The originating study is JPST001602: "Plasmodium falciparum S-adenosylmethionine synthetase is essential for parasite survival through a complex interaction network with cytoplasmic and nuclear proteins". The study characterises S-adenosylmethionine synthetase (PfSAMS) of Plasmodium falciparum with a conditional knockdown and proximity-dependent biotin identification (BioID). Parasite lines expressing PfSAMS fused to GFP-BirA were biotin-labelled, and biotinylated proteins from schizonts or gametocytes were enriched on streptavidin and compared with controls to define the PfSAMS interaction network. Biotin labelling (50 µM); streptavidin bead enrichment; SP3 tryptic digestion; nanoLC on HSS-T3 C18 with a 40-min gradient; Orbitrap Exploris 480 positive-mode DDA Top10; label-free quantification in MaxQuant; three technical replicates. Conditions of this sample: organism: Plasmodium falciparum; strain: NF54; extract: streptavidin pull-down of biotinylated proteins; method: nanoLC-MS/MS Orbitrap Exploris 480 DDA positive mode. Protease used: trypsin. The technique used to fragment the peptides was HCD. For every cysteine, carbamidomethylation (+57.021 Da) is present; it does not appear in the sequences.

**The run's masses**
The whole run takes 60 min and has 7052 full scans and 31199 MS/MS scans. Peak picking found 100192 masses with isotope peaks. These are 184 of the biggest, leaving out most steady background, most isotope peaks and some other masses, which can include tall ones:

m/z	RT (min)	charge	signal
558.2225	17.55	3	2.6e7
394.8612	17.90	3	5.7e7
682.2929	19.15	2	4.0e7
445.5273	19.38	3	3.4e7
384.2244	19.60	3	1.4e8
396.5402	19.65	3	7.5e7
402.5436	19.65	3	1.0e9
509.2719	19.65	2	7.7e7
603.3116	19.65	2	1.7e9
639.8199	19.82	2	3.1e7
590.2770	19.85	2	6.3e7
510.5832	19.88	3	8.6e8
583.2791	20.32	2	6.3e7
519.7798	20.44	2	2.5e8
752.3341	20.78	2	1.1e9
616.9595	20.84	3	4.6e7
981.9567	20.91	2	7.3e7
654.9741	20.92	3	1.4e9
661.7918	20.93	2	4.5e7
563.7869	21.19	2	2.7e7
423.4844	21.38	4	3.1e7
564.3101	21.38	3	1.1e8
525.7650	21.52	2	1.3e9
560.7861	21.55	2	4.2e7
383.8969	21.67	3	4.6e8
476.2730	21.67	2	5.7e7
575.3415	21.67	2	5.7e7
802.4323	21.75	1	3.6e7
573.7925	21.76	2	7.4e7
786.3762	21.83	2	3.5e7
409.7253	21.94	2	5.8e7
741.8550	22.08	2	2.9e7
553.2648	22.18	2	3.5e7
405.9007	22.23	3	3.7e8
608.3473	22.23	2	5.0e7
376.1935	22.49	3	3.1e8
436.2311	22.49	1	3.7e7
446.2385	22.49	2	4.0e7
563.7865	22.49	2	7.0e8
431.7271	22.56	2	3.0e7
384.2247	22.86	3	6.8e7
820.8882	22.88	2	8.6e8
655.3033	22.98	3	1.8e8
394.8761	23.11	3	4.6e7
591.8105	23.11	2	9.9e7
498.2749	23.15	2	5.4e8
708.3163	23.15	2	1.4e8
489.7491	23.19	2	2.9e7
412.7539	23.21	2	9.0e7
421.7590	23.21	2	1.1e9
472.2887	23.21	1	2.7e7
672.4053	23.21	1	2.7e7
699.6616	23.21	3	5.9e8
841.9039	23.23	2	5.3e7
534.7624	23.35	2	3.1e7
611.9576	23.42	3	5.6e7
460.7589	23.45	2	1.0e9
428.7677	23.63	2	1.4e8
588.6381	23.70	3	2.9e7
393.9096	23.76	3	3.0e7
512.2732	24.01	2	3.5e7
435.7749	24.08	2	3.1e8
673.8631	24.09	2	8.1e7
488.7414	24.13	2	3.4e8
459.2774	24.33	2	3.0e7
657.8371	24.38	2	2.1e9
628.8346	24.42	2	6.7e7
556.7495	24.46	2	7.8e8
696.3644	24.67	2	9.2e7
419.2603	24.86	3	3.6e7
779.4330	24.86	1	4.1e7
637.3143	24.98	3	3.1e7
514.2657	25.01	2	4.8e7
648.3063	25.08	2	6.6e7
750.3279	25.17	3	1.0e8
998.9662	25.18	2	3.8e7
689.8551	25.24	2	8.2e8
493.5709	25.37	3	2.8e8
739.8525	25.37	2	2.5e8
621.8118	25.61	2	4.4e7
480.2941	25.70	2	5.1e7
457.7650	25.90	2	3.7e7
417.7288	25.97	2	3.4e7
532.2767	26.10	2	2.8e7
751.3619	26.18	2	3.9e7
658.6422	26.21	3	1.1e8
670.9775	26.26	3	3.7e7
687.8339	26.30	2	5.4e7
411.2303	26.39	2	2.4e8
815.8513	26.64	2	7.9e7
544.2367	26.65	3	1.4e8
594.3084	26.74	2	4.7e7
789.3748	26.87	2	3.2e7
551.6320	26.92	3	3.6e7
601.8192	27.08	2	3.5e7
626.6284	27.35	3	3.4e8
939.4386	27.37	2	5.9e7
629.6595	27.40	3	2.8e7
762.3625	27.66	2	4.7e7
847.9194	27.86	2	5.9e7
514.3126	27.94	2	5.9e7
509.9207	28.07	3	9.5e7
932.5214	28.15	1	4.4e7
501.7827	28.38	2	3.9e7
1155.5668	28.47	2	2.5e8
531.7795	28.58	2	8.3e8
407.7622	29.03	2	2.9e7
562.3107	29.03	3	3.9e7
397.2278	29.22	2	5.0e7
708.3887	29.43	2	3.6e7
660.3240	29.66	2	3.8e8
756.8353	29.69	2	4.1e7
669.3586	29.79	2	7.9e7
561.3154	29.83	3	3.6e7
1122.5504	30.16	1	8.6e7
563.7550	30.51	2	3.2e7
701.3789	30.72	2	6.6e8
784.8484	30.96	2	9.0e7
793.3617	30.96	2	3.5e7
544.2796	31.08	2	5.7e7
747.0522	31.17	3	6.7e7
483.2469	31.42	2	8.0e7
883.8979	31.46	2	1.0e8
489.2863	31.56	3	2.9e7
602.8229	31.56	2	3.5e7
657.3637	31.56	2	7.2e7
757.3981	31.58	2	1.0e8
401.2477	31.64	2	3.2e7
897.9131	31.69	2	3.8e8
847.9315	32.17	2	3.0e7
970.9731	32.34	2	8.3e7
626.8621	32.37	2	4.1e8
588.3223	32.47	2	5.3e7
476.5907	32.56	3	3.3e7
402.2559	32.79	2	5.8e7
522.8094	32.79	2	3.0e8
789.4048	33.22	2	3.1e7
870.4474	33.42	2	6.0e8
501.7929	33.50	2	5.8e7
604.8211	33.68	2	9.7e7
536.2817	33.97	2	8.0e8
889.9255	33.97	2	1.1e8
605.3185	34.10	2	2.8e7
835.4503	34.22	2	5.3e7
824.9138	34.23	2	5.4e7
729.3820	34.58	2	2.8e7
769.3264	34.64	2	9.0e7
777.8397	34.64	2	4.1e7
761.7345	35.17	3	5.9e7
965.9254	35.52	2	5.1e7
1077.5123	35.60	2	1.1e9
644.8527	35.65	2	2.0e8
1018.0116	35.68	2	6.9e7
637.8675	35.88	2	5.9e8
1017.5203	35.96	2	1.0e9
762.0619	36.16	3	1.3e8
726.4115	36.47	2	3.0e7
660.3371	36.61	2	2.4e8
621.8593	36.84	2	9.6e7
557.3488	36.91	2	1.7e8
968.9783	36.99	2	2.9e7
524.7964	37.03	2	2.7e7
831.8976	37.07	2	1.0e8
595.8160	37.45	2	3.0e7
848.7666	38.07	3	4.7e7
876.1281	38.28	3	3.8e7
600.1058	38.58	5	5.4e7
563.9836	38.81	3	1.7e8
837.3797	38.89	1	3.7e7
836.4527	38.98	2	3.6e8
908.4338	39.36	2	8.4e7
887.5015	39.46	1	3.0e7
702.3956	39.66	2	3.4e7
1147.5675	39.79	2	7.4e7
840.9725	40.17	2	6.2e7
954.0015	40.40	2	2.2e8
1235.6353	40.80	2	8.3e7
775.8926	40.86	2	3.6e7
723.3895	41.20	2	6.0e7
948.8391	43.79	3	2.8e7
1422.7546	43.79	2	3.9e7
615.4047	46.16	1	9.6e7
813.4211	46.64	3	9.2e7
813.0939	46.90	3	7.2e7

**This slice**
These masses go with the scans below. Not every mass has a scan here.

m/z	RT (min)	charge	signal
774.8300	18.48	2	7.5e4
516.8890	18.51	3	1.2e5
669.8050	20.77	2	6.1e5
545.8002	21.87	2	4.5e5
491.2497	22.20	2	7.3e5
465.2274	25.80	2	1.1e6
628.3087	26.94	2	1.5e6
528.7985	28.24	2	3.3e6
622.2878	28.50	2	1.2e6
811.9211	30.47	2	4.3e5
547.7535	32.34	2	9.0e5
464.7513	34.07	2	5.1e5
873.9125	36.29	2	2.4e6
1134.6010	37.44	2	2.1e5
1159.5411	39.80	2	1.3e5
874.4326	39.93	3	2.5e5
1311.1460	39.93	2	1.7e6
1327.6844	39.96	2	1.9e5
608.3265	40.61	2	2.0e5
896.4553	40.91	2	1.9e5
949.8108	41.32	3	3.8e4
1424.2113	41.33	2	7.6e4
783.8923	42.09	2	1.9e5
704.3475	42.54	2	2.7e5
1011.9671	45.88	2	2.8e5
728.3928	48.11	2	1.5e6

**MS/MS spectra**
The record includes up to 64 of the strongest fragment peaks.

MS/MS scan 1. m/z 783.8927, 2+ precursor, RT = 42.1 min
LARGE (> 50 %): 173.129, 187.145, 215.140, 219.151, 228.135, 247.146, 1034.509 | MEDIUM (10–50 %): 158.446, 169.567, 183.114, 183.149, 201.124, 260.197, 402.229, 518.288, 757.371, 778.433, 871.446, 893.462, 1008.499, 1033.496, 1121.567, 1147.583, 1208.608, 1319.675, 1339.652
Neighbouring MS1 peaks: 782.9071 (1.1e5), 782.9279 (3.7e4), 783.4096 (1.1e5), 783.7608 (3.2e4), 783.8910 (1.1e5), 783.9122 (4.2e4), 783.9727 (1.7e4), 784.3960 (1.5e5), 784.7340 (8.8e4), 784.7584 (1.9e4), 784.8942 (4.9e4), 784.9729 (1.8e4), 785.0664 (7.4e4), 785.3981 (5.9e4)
Fragment annotation: 260.197 [y2 +IK], 518.288 [y4 +EE], 778.433 [y6 +FI], 893.462 [y7 +D], 1008.499 [y8 +D], 1121.567 [y9 +L], 1208.608 [y10 +S], 1339.652 [y11 +M], 228.135 [b2 +IN]
Top hit: INMSLDDFIEEIK (0.99)

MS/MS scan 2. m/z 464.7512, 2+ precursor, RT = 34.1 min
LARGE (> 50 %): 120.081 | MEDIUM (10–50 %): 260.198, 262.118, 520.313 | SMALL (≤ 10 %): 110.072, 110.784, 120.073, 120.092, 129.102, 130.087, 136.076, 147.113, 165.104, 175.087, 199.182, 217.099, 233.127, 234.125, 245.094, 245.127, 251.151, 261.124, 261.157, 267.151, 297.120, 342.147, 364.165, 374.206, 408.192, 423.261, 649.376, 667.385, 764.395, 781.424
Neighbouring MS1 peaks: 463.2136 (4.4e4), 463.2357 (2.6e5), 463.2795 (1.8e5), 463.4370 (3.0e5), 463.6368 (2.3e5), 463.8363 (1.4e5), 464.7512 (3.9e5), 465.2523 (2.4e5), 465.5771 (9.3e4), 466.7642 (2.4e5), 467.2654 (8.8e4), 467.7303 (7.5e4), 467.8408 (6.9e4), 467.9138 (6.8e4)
Fragment annotation: 147.113 [y1 +K], 260.198 [y2 +L], 423.261 [y3 +Y], 520.313 [y4 +P], 667.385 [y5 +F], 781.424 [y6 +N], 262.118 [b2 +FN], 129.102 [y1-H2O], 130.087 [y1-NH3], 764.395 [y6-NH3], 245.094 [b2-NH3], 234.125 [a2], 233.127 [PY-CO internal], 245.127 [FP internal], 261.124 [PY internal], 374.206 [PYL internal], 408.192 [FPY internal], 120.081 [imm(F)], 136.076 [imm(Y)]
Top hit: FNFPYLK (0.99)

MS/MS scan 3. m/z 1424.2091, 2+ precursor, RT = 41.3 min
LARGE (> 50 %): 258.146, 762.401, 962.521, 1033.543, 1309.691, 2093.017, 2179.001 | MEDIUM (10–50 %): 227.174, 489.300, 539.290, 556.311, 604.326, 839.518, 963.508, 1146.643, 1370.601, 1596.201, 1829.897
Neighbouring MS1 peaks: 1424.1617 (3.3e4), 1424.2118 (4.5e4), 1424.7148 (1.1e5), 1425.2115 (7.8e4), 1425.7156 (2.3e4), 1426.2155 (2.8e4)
Fragment annotation: 489.300 [y4], 604.326 [y5 +D], 762.401 [y7 +SA], 962.521 [y9 +SL], 1033.543 [y10 +A], 1146.643 [y11 +L], 1309.691 [y12 +Y], 1829.897 [y16], 2179.001 [y19 +SFD], 258.146 [b3 +SGI], 556.311 [b6 +IQG], 539.290 [b6-NH3], 227.174 [II internal]
Top hit: SGIIQGISFDNNYEYLASLSADQTLK (0.90)

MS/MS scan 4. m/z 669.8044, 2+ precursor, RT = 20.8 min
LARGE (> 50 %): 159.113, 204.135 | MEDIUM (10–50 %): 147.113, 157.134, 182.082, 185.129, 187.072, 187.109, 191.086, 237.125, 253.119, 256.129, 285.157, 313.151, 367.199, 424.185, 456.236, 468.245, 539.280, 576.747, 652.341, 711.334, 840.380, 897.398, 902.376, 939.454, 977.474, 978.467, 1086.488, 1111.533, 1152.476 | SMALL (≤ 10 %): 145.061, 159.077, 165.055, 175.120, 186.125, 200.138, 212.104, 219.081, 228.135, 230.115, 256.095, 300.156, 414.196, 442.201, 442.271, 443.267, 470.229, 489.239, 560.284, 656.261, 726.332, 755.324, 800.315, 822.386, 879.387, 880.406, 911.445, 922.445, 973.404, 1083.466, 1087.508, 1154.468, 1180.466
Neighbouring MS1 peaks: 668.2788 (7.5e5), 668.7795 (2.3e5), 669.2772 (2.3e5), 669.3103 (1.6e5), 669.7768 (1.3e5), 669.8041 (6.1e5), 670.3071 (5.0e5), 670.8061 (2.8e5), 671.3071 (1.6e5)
Fragment annotation: 182.082 [y1 +Y], 253.119 [y2 +A], 1154.468 [y10], 185.129 [b2 +AL], 300.156 [b3 +D], 313.151 [b6 2+ +TSH], 726.332 [b7 +T], 840.380 [b8 +N], 939.454 [b9 +V], 470.229 [b9 2+], 1086.488 [b10 +M[Oxidation]], 822.386 [b8-H2O], 157.134 [a2]
Top hit: ALDTSHTNVM[Oxidation]AY (0.99)

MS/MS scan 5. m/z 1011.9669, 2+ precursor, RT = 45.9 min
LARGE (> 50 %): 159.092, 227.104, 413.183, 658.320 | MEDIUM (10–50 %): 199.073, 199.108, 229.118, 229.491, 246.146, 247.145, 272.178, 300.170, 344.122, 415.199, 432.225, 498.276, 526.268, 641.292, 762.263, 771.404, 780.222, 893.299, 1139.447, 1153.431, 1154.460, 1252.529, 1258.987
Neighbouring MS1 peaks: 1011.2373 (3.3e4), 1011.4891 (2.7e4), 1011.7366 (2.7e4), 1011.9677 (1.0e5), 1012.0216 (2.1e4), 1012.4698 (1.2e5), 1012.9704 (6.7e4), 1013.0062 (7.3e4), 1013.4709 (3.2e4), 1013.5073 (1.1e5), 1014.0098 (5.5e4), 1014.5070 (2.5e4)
Fragment annotation: no assignments
Top hit: no peptide assigned

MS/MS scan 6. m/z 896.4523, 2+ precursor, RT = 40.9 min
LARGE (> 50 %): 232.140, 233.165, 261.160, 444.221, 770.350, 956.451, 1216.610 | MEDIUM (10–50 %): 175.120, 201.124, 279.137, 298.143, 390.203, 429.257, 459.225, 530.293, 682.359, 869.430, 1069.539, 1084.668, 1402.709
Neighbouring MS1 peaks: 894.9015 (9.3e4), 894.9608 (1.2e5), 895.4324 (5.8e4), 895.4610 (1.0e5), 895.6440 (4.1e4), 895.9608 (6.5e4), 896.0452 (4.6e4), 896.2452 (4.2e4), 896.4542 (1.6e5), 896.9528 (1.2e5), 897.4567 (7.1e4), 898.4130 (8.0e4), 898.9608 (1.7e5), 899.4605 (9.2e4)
Fragment annotation: 175.120 [y1 +R], 232.140 [y2 +G], 444.221 [y4 +PN[Deamidated]], 770.350 [y6 +YY], 869.430 [y7 +V], 956.451 [y8 +S], 1069.539 [y9 +L], 1216.610 [y10 +F], 1402.709 [y12 +SV], 261.160 [b2 +FI], 390.203 [b3 +E], 459.225 [b4-H2O], 233.165 [a2], 201.124 [LS internal]
Top hit: FIESVFLSVYYPN[Deamidated]GR (0.99)

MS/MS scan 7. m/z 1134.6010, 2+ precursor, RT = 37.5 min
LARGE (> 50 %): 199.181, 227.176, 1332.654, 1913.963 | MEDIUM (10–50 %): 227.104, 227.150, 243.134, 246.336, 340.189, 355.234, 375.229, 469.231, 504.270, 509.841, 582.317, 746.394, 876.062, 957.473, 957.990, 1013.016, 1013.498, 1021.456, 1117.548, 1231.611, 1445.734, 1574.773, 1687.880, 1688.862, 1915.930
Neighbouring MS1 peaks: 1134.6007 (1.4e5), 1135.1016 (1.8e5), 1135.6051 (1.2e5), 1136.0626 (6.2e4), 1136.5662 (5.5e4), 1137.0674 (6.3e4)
Fragment annotation: 375.229 [y3 +VEK], 504.270 [y4 +E], 746.394 [y6 +EI], 1117.548 [y9 +EEL], 1231.611 [y10 +N], 1332.654 [y11 +T], 1445.734 [y12 +I], 1574.773 [y13 +E], 1687.880 [y14 +I], 1913.963 [y16 +PE], 957.473 [y16 2+], 227.176 [b2 +II], 355.234 [b3 +Q], 1013.016 [y17-NH3 2+], 199.181 [a2], 227.104 [PE internal], 243.134 [EI internal], 340.189 [PEI internal], 469.231 [PEIE internal], 582.317 [PEIEI internal]
Top hit: IIQPEIEITNEELEIEVEK (0.99)

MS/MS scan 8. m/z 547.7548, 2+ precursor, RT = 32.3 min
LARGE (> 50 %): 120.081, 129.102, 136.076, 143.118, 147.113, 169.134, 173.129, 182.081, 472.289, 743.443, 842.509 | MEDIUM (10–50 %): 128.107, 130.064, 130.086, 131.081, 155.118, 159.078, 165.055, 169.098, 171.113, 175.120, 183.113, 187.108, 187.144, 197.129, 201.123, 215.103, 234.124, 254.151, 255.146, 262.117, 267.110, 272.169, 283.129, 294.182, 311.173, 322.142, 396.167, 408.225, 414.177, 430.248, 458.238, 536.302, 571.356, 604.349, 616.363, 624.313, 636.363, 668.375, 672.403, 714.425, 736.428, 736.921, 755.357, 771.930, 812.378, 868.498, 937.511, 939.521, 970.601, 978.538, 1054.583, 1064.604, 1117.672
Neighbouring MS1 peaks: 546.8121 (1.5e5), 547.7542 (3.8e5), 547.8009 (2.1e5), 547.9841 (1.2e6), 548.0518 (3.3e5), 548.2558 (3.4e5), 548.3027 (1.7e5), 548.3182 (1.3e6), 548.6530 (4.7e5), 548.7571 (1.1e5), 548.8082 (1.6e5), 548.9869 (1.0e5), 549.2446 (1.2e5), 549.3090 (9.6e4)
Fragment annotation: 182.081 [y1 +Y], 283.129 [y2 +T], 267.110 [b2 +HE], 414.177 [b3 +F], 624.313 [b5 +PL], 755.357 [b6 +M], 812.378 [b7 +G], 322.142 [y3-H2O], 396.167 [b3-H2O], 120.081 [imm(F)], 136.076 [imm(Y)]
Top hit: HEFPLMGTY (0.99)

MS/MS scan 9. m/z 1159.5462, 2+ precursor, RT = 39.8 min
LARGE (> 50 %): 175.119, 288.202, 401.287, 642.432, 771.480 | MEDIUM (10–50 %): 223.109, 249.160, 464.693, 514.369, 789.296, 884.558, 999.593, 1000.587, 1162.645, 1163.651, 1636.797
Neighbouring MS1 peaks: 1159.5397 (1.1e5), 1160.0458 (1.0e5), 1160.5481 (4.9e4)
Fragment annotation: no assignments
Top hit: unassigned

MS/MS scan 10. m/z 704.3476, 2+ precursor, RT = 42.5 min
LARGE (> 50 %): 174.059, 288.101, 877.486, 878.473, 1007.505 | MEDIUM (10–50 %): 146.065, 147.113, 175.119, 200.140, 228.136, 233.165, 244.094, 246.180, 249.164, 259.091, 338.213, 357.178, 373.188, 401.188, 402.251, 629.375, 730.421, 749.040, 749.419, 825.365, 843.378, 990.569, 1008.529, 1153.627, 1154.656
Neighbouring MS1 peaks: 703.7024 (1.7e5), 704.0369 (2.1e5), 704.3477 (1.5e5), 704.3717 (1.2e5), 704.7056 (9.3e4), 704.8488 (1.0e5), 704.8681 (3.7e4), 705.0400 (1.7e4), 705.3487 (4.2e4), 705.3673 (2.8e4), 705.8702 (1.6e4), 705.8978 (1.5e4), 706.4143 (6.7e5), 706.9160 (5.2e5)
Fragment annotation: 147.113 [y1 +K], 246.180 [y2 +V], 749.419 [y6], 1007.505 [y8 +EE], 174.059 [b1 +[Acetyl]-M], 288.101 [b2 +N], 401.188 [b3 +L], 146.065 [a1], 373.188 [a3], 200.140 [NL-CO internal], 228.136 [NL internal], 244.094 [NE internal], 259.091 [EE internal], 357.178 [NLE internal]
Top hit: [Acetyl]-MNLEEFNELVK (0.99)

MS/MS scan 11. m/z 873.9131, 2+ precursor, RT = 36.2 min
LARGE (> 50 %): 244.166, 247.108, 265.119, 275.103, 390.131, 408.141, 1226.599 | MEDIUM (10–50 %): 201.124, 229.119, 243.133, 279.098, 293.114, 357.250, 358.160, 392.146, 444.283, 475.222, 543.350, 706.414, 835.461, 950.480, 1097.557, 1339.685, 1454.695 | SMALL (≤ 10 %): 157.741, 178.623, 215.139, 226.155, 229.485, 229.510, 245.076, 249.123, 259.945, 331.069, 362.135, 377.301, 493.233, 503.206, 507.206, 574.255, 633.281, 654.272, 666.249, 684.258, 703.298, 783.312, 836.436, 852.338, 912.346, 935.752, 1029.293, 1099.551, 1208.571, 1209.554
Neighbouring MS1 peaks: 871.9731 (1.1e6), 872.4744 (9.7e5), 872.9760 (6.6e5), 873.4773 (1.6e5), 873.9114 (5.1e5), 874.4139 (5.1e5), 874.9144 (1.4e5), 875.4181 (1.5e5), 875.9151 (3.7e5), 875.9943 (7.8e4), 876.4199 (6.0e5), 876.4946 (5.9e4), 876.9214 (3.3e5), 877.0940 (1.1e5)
Fragment annotation: 244.166 [y2 +PK], 357.250 [y3 +L], 444.283 [y4 +S], 543.350 [y5 +V], 706.414 [y6 +Y], 835.461 [y7 +E], 950.480 [y8 +D], 1097.557 [y9 +F], 1226.599 [y10 +E], 1339.685 [y11 +I], 1454.695 [y12 +D], 293.114 [b2 +EY], 408.141 [b3 +D], 226.155 [y2-H2O], 1208.571 [y10-H2O], 275.103 [b2-H2O], 390.131 [b3-H2O], 265.119 [a2], 201.124 [SL internal], 215.139 [IE-CO internal], 229.119 [DI internal], 243.133 [IE internal], 245.076 [DE internal], 279.098 [YD internal], 358.160 [DIE internal], 392.146 [EFD internal]
Top hit: EYDIEFDEYVSLPK (0.99)

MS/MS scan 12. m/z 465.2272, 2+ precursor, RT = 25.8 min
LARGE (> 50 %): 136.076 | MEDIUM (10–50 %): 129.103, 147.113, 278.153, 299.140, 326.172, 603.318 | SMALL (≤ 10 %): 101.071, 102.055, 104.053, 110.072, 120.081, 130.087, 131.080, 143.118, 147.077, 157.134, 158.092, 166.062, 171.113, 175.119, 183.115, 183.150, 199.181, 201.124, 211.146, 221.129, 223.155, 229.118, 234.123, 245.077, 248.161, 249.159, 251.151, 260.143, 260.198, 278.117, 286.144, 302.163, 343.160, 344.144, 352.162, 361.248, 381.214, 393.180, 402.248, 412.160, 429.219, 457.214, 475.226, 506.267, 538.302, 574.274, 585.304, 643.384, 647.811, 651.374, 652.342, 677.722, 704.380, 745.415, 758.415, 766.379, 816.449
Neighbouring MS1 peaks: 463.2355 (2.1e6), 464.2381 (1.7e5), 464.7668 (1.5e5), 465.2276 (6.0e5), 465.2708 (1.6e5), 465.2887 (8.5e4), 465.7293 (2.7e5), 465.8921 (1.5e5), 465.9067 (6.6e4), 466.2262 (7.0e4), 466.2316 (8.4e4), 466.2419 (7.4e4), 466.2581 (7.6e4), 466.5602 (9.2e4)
Fragment annotation: 147.113 [y1 +K], 278.153 [y2 +M], 393.180 [y3 +D], 506.267 [y4 +L], 603.318 [y5 +P], 302.163 [y5 2+], 766.379 [y6 +Y], 129.103 [y1-H2O], 130.087 [y1-NH3], 260.143 [y2-H2O], 585.304 [y5-H2O], 299.140 [a2], 183.150 [PL-CO internal], 201.124 [LD-CO internal], 211.146 [PL internal], 229.118 [LD internal], 326.172 [PLD internal], 457.214 [PLDM internal], 104.053 [imm(M)], 136.076 [imm(Y)]
Top hit: YYPLDMK (0.99)

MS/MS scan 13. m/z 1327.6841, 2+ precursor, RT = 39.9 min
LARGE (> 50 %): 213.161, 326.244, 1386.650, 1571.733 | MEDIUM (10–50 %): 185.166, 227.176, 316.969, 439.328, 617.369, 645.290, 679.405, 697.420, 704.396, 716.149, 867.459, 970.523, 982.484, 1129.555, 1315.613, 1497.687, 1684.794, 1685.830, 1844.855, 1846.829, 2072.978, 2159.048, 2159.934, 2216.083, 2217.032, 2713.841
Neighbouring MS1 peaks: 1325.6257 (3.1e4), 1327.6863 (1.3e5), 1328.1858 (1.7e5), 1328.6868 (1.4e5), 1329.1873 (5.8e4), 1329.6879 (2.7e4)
Fragment annotation: 617.369 [y6], 704.396 [y7 +S], 867.459 [y8 +Y], 982.484 [y9 +D], 1129.555 [y10 +F], 1315.613 [y12 +GE], 1386.650 [y13 +A], 1571.733 [y15 +GQ], 1684.794 [y16 +I], 1844.855 [y17 +C], 213.161 [b2 +VL], 326.244 [b3 +L], 439.328 [b4 +L], 697.420 [b8], 970.523 [b10 +LC], 1497.687 [y14-NH3], 679.405 [b8-H2O], 185.166 [a2], 227.176 [LL internal]
Top hit: VLLLGSGGLCIGQAGEFDYSGTQAIK (0.99)

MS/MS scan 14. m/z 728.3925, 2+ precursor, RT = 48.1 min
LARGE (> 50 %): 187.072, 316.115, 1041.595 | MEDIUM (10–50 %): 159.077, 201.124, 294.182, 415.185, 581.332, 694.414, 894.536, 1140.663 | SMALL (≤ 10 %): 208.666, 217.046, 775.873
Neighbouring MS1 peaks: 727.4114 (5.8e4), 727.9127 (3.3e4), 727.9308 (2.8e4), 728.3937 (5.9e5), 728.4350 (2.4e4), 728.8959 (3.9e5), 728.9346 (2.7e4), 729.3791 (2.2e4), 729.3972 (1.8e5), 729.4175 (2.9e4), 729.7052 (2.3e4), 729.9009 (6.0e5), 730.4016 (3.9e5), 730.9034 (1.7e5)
Fragment annotation: 294.182 [y2 +FK], 581.332 [y5 +STV], 694.414 [y6 +L], 894.536 [y8 +SL], 1041.595 [y9 +F], 1140.663 [y10 +V], 187.072 [b2 +DA], 316.115 [b3 +E], 415.185 [b4 +V], 159.077 [a2], 201.124 [SL internal]
Top hit: DAEVFSLLSTVFK (0.99)

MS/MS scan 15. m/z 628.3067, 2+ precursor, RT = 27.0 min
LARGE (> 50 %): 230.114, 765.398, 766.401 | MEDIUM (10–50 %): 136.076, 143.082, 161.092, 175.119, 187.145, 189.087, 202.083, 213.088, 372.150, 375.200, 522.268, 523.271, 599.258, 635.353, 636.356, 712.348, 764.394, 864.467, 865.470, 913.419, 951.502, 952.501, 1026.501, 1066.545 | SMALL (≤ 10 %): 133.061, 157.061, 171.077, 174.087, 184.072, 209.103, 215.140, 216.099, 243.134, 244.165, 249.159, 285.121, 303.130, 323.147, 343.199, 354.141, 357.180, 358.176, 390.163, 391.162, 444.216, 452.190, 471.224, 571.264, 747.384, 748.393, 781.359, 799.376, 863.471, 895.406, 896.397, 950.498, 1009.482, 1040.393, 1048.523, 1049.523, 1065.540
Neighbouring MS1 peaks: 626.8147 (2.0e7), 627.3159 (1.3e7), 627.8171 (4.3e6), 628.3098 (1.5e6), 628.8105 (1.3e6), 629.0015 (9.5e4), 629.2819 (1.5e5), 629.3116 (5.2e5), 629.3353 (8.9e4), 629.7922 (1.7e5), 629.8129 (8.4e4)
Fragment annotation: 133.061 [y1 +N], 230.114 [y2 +P], 343.199 [y3 +L], 209.103 [b2 +AH], 323.147 [b3 +N], 452.190 [b4 +E], 599.258 [b5 +F], 712.348 [b6 +I], 799.376 [b7 +S], 913.419 [b8 +N], 1026.501 [b9 +L], 213.088 [y2-NH3], 781.359 [b7-H2O], 895.406 [b8-H2O], 896.397 [b8-NH3], 1009.482 [b9-NH3], 571.264 [a5], 391.162 [NEF internal]
Top hit: AHNEFISNLPN (0.99)

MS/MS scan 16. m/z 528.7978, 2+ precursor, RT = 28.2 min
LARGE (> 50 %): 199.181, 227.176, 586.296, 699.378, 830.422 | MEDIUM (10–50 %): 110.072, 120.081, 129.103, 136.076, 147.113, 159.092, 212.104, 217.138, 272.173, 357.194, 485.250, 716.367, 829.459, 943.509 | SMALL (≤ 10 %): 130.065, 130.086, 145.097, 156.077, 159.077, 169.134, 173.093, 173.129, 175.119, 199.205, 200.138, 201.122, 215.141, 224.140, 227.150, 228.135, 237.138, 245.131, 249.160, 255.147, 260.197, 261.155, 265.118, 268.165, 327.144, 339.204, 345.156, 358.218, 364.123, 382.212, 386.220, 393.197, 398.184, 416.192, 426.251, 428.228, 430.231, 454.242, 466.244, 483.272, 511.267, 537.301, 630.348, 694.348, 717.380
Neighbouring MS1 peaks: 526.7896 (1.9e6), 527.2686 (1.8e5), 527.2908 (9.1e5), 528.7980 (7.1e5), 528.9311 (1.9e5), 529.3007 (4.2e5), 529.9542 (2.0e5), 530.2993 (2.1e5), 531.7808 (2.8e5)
Fragment annotation: 175.119 [y1 +R], 272.173 [y2 +P], 586.296 [y5 +GQE], 699.378 [y6 +L], 830.422 [y7 +M], 943.509 [y8 +L], 227.176 [b2 +IL], 358.218 [b3 +M], 255.147 [y2-NH3], 511.267 [y4-H2O], 199.181 [a2], 217.138 [LM-CO internal], 245.131 [LM internal]
Top hit: ILMLGQEPR (0.99)

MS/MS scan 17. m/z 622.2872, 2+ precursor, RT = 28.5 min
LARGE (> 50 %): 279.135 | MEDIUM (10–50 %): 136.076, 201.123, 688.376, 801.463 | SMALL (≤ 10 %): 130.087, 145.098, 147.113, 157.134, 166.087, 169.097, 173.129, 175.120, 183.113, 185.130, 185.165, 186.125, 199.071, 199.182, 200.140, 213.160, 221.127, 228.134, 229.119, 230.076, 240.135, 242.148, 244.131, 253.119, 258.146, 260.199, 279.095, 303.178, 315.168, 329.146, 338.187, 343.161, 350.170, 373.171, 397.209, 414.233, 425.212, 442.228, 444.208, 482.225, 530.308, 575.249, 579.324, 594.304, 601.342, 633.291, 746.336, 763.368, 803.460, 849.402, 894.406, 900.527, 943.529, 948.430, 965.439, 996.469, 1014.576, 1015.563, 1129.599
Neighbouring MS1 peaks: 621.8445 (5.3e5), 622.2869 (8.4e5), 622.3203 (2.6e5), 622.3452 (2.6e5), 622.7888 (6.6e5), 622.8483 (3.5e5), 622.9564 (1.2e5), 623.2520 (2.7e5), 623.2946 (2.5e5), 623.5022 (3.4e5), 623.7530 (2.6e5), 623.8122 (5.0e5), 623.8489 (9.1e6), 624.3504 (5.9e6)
Fragment annotation: 279.135 [y2 +PY], 350.170 [y3 +A], 244.131 [b2 +DK], 373.171 [b3 +E], 763.368 [b6 +YLN], 894.406 [b7 +M], 965.439 [b8 +A], 746.336 [b6-NH3], 948.430 [b8-NH3], 136.076 [imm(Y)]
Top hit: DKEYLNMAPY (0.98)

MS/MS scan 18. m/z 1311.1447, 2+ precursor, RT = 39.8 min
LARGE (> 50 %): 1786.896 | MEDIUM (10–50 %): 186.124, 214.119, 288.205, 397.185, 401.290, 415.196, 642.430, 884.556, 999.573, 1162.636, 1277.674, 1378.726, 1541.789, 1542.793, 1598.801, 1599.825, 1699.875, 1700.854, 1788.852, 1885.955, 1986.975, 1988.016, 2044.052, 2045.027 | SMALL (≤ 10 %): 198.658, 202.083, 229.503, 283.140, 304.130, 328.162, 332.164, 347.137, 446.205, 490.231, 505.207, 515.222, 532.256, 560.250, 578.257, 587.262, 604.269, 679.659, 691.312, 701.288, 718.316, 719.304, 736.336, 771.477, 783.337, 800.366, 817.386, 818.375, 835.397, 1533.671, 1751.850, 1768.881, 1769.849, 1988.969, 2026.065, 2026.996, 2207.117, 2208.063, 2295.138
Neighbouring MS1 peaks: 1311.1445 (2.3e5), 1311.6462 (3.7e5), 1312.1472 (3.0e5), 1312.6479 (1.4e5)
Fragment annotation: 288.205 [y2 +LR], 401.290 [y3 +I], 642.430 [y5 +QI], 771.477 [y6 +E], 884.556 [y7 +L], 999.573 [y8 +D], 1162.636 [y9 +Y], 1277.674 [y10 +D], 1378.726 [y11 +T], 1541.789 [y12 +Y], 1598.801 [y13 +G], 1699.875 [y14 +T], 1786.896 [y15 +S], 1885.955 [y16 +V], 1986.975 [y17 +T], 2044.052 [y18 +G], 2207.117 [y19 +Y], 214.119 [b2 +NV], 328.162 [b3 +N], 415.196 [b4 +S], 578.257 [b5 +Y], 736.336 [b7 +GT], 835.397 [b8 +V], 1768.881 [y15-H2O], 1769.849 [y15-NH3], 2026.996 [y18-NH3], 397.185 [b4-H2O], 560.250 [b5-H2O], 718.316 [b7-H2O], 719.304 [b7-NH3], 817.386 [b8-H2O], 818.375 [b8-NH3], 186.124 [a2], 202.083 [NS internal], 1542.793 [y12 iso1]
Top hit: NVNSYGTVSTGYTDYDLEQIILR (0.99)

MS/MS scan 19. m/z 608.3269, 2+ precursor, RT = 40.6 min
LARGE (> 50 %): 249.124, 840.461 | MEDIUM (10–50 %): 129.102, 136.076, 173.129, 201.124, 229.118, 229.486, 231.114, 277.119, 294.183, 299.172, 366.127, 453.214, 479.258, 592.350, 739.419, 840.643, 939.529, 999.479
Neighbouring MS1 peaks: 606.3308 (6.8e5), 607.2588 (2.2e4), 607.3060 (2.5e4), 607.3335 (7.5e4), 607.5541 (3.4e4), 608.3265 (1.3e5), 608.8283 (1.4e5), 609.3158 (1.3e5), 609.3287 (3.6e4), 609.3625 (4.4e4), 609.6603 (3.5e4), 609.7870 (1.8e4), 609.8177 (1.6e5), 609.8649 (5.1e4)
Fragment annotation: 294.183 [y2 +FK], 479.258 [y4 +NA], 592.350 [y5 +L], 739.419 [y6 +F], 840.461 [y7 +T], 939.529 [y8 +V], 277.119 [b2 +EF], 129.102 [y1-H2O], 249.124 [a2], 173.129 [VT-CO internal], 201.124 [VT internal], 299.172 [LNA internal]
Top hit: EFVTFLNAFK (0.99)

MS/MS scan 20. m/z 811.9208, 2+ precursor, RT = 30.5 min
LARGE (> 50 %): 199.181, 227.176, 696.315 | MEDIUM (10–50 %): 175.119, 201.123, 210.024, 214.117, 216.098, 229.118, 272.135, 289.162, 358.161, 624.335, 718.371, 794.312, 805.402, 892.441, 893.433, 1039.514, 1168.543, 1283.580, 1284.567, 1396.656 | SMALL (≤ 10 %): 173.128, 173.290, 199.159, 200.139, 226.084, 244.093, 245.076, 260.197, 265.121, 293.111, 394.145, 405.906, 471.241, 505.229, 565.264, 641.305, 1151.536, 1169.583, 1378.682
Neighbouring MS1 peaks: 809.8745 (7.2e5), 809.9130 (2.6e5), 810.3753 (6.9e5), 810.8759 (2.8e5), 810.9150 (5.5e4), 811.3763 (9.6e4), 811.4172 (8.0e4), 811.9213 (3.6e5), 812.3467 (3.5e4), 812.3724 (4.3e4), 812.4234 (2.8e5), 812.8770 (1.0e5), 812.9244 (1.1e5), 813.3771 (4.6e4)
Fragment annotation: 260.197 [y2 +IK], 718.371 [y6], 805.402 [y7 +S], 892.441 [y8 +S], 1039.514 [y9 +F], 1168.543 [y10 +E], 1283.580 [y11 +D], 1396.656 [y12 +I], 227.176 [b2 +II], 1151.536 [y10-NH3], 199.181 [a2], 201.123 [ID-CO internal], 216.098 [TN internal], 226.084 [NE-H2O internal], 229.118 [ID internal], 244.093 [NE internal], 245.076 [DE internal], 358.161 [IDE internal], 471.241 [IIDE internal], 505.229 [IDEF internal]
Top hit: IIIDEFSSTNNEIK (0.99)

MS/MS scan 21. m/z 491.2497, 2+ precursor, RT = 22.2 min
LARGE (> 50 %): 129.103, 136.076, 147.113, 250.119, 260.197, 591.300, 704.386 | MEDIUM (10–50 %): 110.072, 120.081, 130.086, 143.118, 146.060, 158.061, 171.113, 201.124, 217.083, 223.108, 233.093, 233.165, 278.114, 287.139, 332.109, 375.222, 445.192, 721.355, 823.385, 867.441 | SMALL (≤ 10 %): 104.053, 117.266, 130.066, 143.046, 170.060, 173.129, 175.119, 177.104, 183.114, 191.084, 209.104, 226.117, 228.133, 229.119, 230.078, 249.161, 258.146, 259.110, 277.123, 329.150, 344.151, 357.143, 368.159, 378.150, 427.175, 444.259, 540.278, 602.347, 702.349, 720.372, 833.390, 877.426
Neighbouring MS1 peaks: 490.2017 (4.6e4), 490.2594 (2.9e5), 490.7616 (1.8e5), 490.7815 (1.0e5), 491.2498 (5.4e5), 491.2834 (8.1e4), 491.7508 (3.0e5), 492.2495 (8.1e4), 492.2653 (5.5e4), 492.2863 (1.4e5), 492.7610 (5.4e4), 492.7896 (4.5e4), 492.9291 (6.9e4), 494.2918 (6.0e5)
Fragment annotation: 147.113 [y1 +K], 260.197 [y2 +I], 375.222 [y3 +D], 591.300 [y5 +SE], 704.386 [y6 +L], 867.441 [y7 +Y], 278.114 [b2 +NY], 129.103 [y1-H2O], 130.086 [y1-NH3], 250.119 [a2], 173.129 [LS-CO internal], 183.114 [LS-H2O internal], 201.124 [LS internal], 217.083 [SE internal], 229.119 [DI internal], 332.109 [SED internal], 445.192 [LSED internal], 136.076 [imm(Y)]
Top hit: NYLSEDIK (0.99)

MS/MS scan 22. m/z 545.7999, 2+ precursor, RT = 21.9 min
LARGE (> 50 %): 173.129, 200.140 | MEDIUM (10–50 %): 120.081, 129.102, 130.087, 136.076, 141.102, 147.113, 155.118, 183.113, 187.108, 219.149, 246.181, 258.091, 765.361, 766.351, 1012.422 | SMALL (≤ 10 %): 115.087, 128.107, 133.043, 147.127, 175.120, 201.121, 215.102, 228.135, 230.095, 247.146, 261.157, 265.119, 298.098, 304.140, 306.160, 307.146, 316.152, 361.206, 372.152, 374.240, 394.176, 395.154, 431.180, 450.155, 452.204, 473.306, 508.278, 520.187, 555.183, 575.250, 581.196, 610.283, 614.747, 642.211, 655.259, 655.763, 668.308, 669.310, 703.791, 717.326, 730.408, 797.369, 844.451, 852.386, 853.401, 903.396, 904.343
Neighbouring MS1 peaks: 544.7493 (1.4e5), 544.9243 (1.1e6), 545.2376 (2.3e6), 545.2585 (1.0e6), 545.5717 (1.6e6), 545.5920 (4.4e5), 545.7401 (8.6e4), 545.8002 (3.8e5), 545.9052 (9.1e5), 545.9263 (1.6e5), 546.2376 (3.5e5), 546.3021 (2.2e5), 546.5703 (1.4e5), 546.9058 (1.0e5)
Fragment annotation: 147.113 [y1 +K], 261.157 [y2 +N], 374.240 [y3 +L], 473.306 [y4 +V], 730.408 [y6 +QE], 844.451 [y7 +N], 247.146 [b2 +VF], 129.102 [y1-H2O], 130.087 [y1-NH3], 219.149 [a2], 120.081 [imm(F)]
Top hit: VFNQEVLNK (0.99)
Probably mixed in: NIPCHCSPCFDVK, 3+, precursor 545.24. Ions: 228.135 [b2], 246.181 [y2], 361.206 [y3], 508.278 [y4], 668.308 [y5], 765.361 [y6], 1012.422 [y8]

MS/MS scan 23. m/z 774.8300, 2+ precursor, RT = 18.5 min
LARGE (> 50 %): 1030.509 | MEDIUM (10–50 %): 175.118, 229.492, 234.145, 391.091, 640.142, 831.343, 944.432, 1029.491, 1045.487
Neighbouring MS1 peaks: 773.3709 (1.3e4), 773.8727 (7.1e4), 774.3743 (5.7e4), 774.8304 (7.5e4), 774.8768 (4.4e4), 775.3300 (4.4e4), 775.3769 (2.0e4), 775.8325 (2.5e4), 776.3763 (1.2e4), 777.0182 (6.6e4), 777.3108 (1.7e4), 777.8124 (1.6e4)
Fragment annotation: 234.145 [y2 +SK], 831.343 [y7], 944.432 [y8 +L], 1045.487 [y9 +T], 391.091 [b3 +DCD]
Top hit: DCDITLHDTEDSK (0.90)

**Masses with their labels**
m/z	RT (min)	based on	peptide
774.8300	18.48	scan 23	DCDITLHDTEDSK
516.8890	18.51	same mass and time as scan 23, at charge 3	DCDITLHDTEDSK
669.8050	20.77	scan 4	ALDTSHTNVM[Oxidation]AY
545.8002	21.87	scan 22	VFNQEVLNK
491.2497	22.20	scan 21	NYLSEDIK
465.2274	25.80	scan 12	YYPLDMK
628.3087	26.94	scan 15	AHNEFISNLPN
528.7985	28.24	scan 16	ILMLGQEPR
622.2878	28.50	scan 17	DKEYLNMAPY
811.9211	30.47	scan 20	IIIDEFSSTNNEIK
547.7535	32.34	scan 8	HEFPLMGTY
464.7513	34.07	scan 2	FNFPYLK
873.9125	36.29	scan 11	EYDIEFDEYVSLPK
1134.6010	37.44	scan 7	IIQPEIEITNEELEIEVEK
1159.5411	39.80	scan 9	unassigned
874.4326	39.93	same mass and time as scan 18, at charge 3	NVNSYGTVSTGYTDYDLEQIILR
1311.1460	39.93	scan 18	NVNSYGTVSTGYTDYDLEQIILR
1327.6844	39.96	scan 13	VLLLGSGGLCIGQAGEFDYSGTQAIK
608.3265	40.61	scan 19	EFVTFLNAFK
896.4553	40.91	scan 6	FIESVFLSVYYPN[Deamidated]GR
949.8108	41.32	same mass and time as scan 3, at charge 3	SGIIQGISFDNNYEYLASLSADQTLK
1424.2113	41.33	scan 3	SGIIQGISFDNNYEYLASLSADQTLK
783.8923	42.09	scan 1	INMSLDDFIEEIK
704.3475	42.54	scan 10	[Acetyl]-MNLEEFNELVK
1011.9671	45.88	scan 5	unassigned
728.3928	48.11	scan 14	DAEVFSLLSTVFK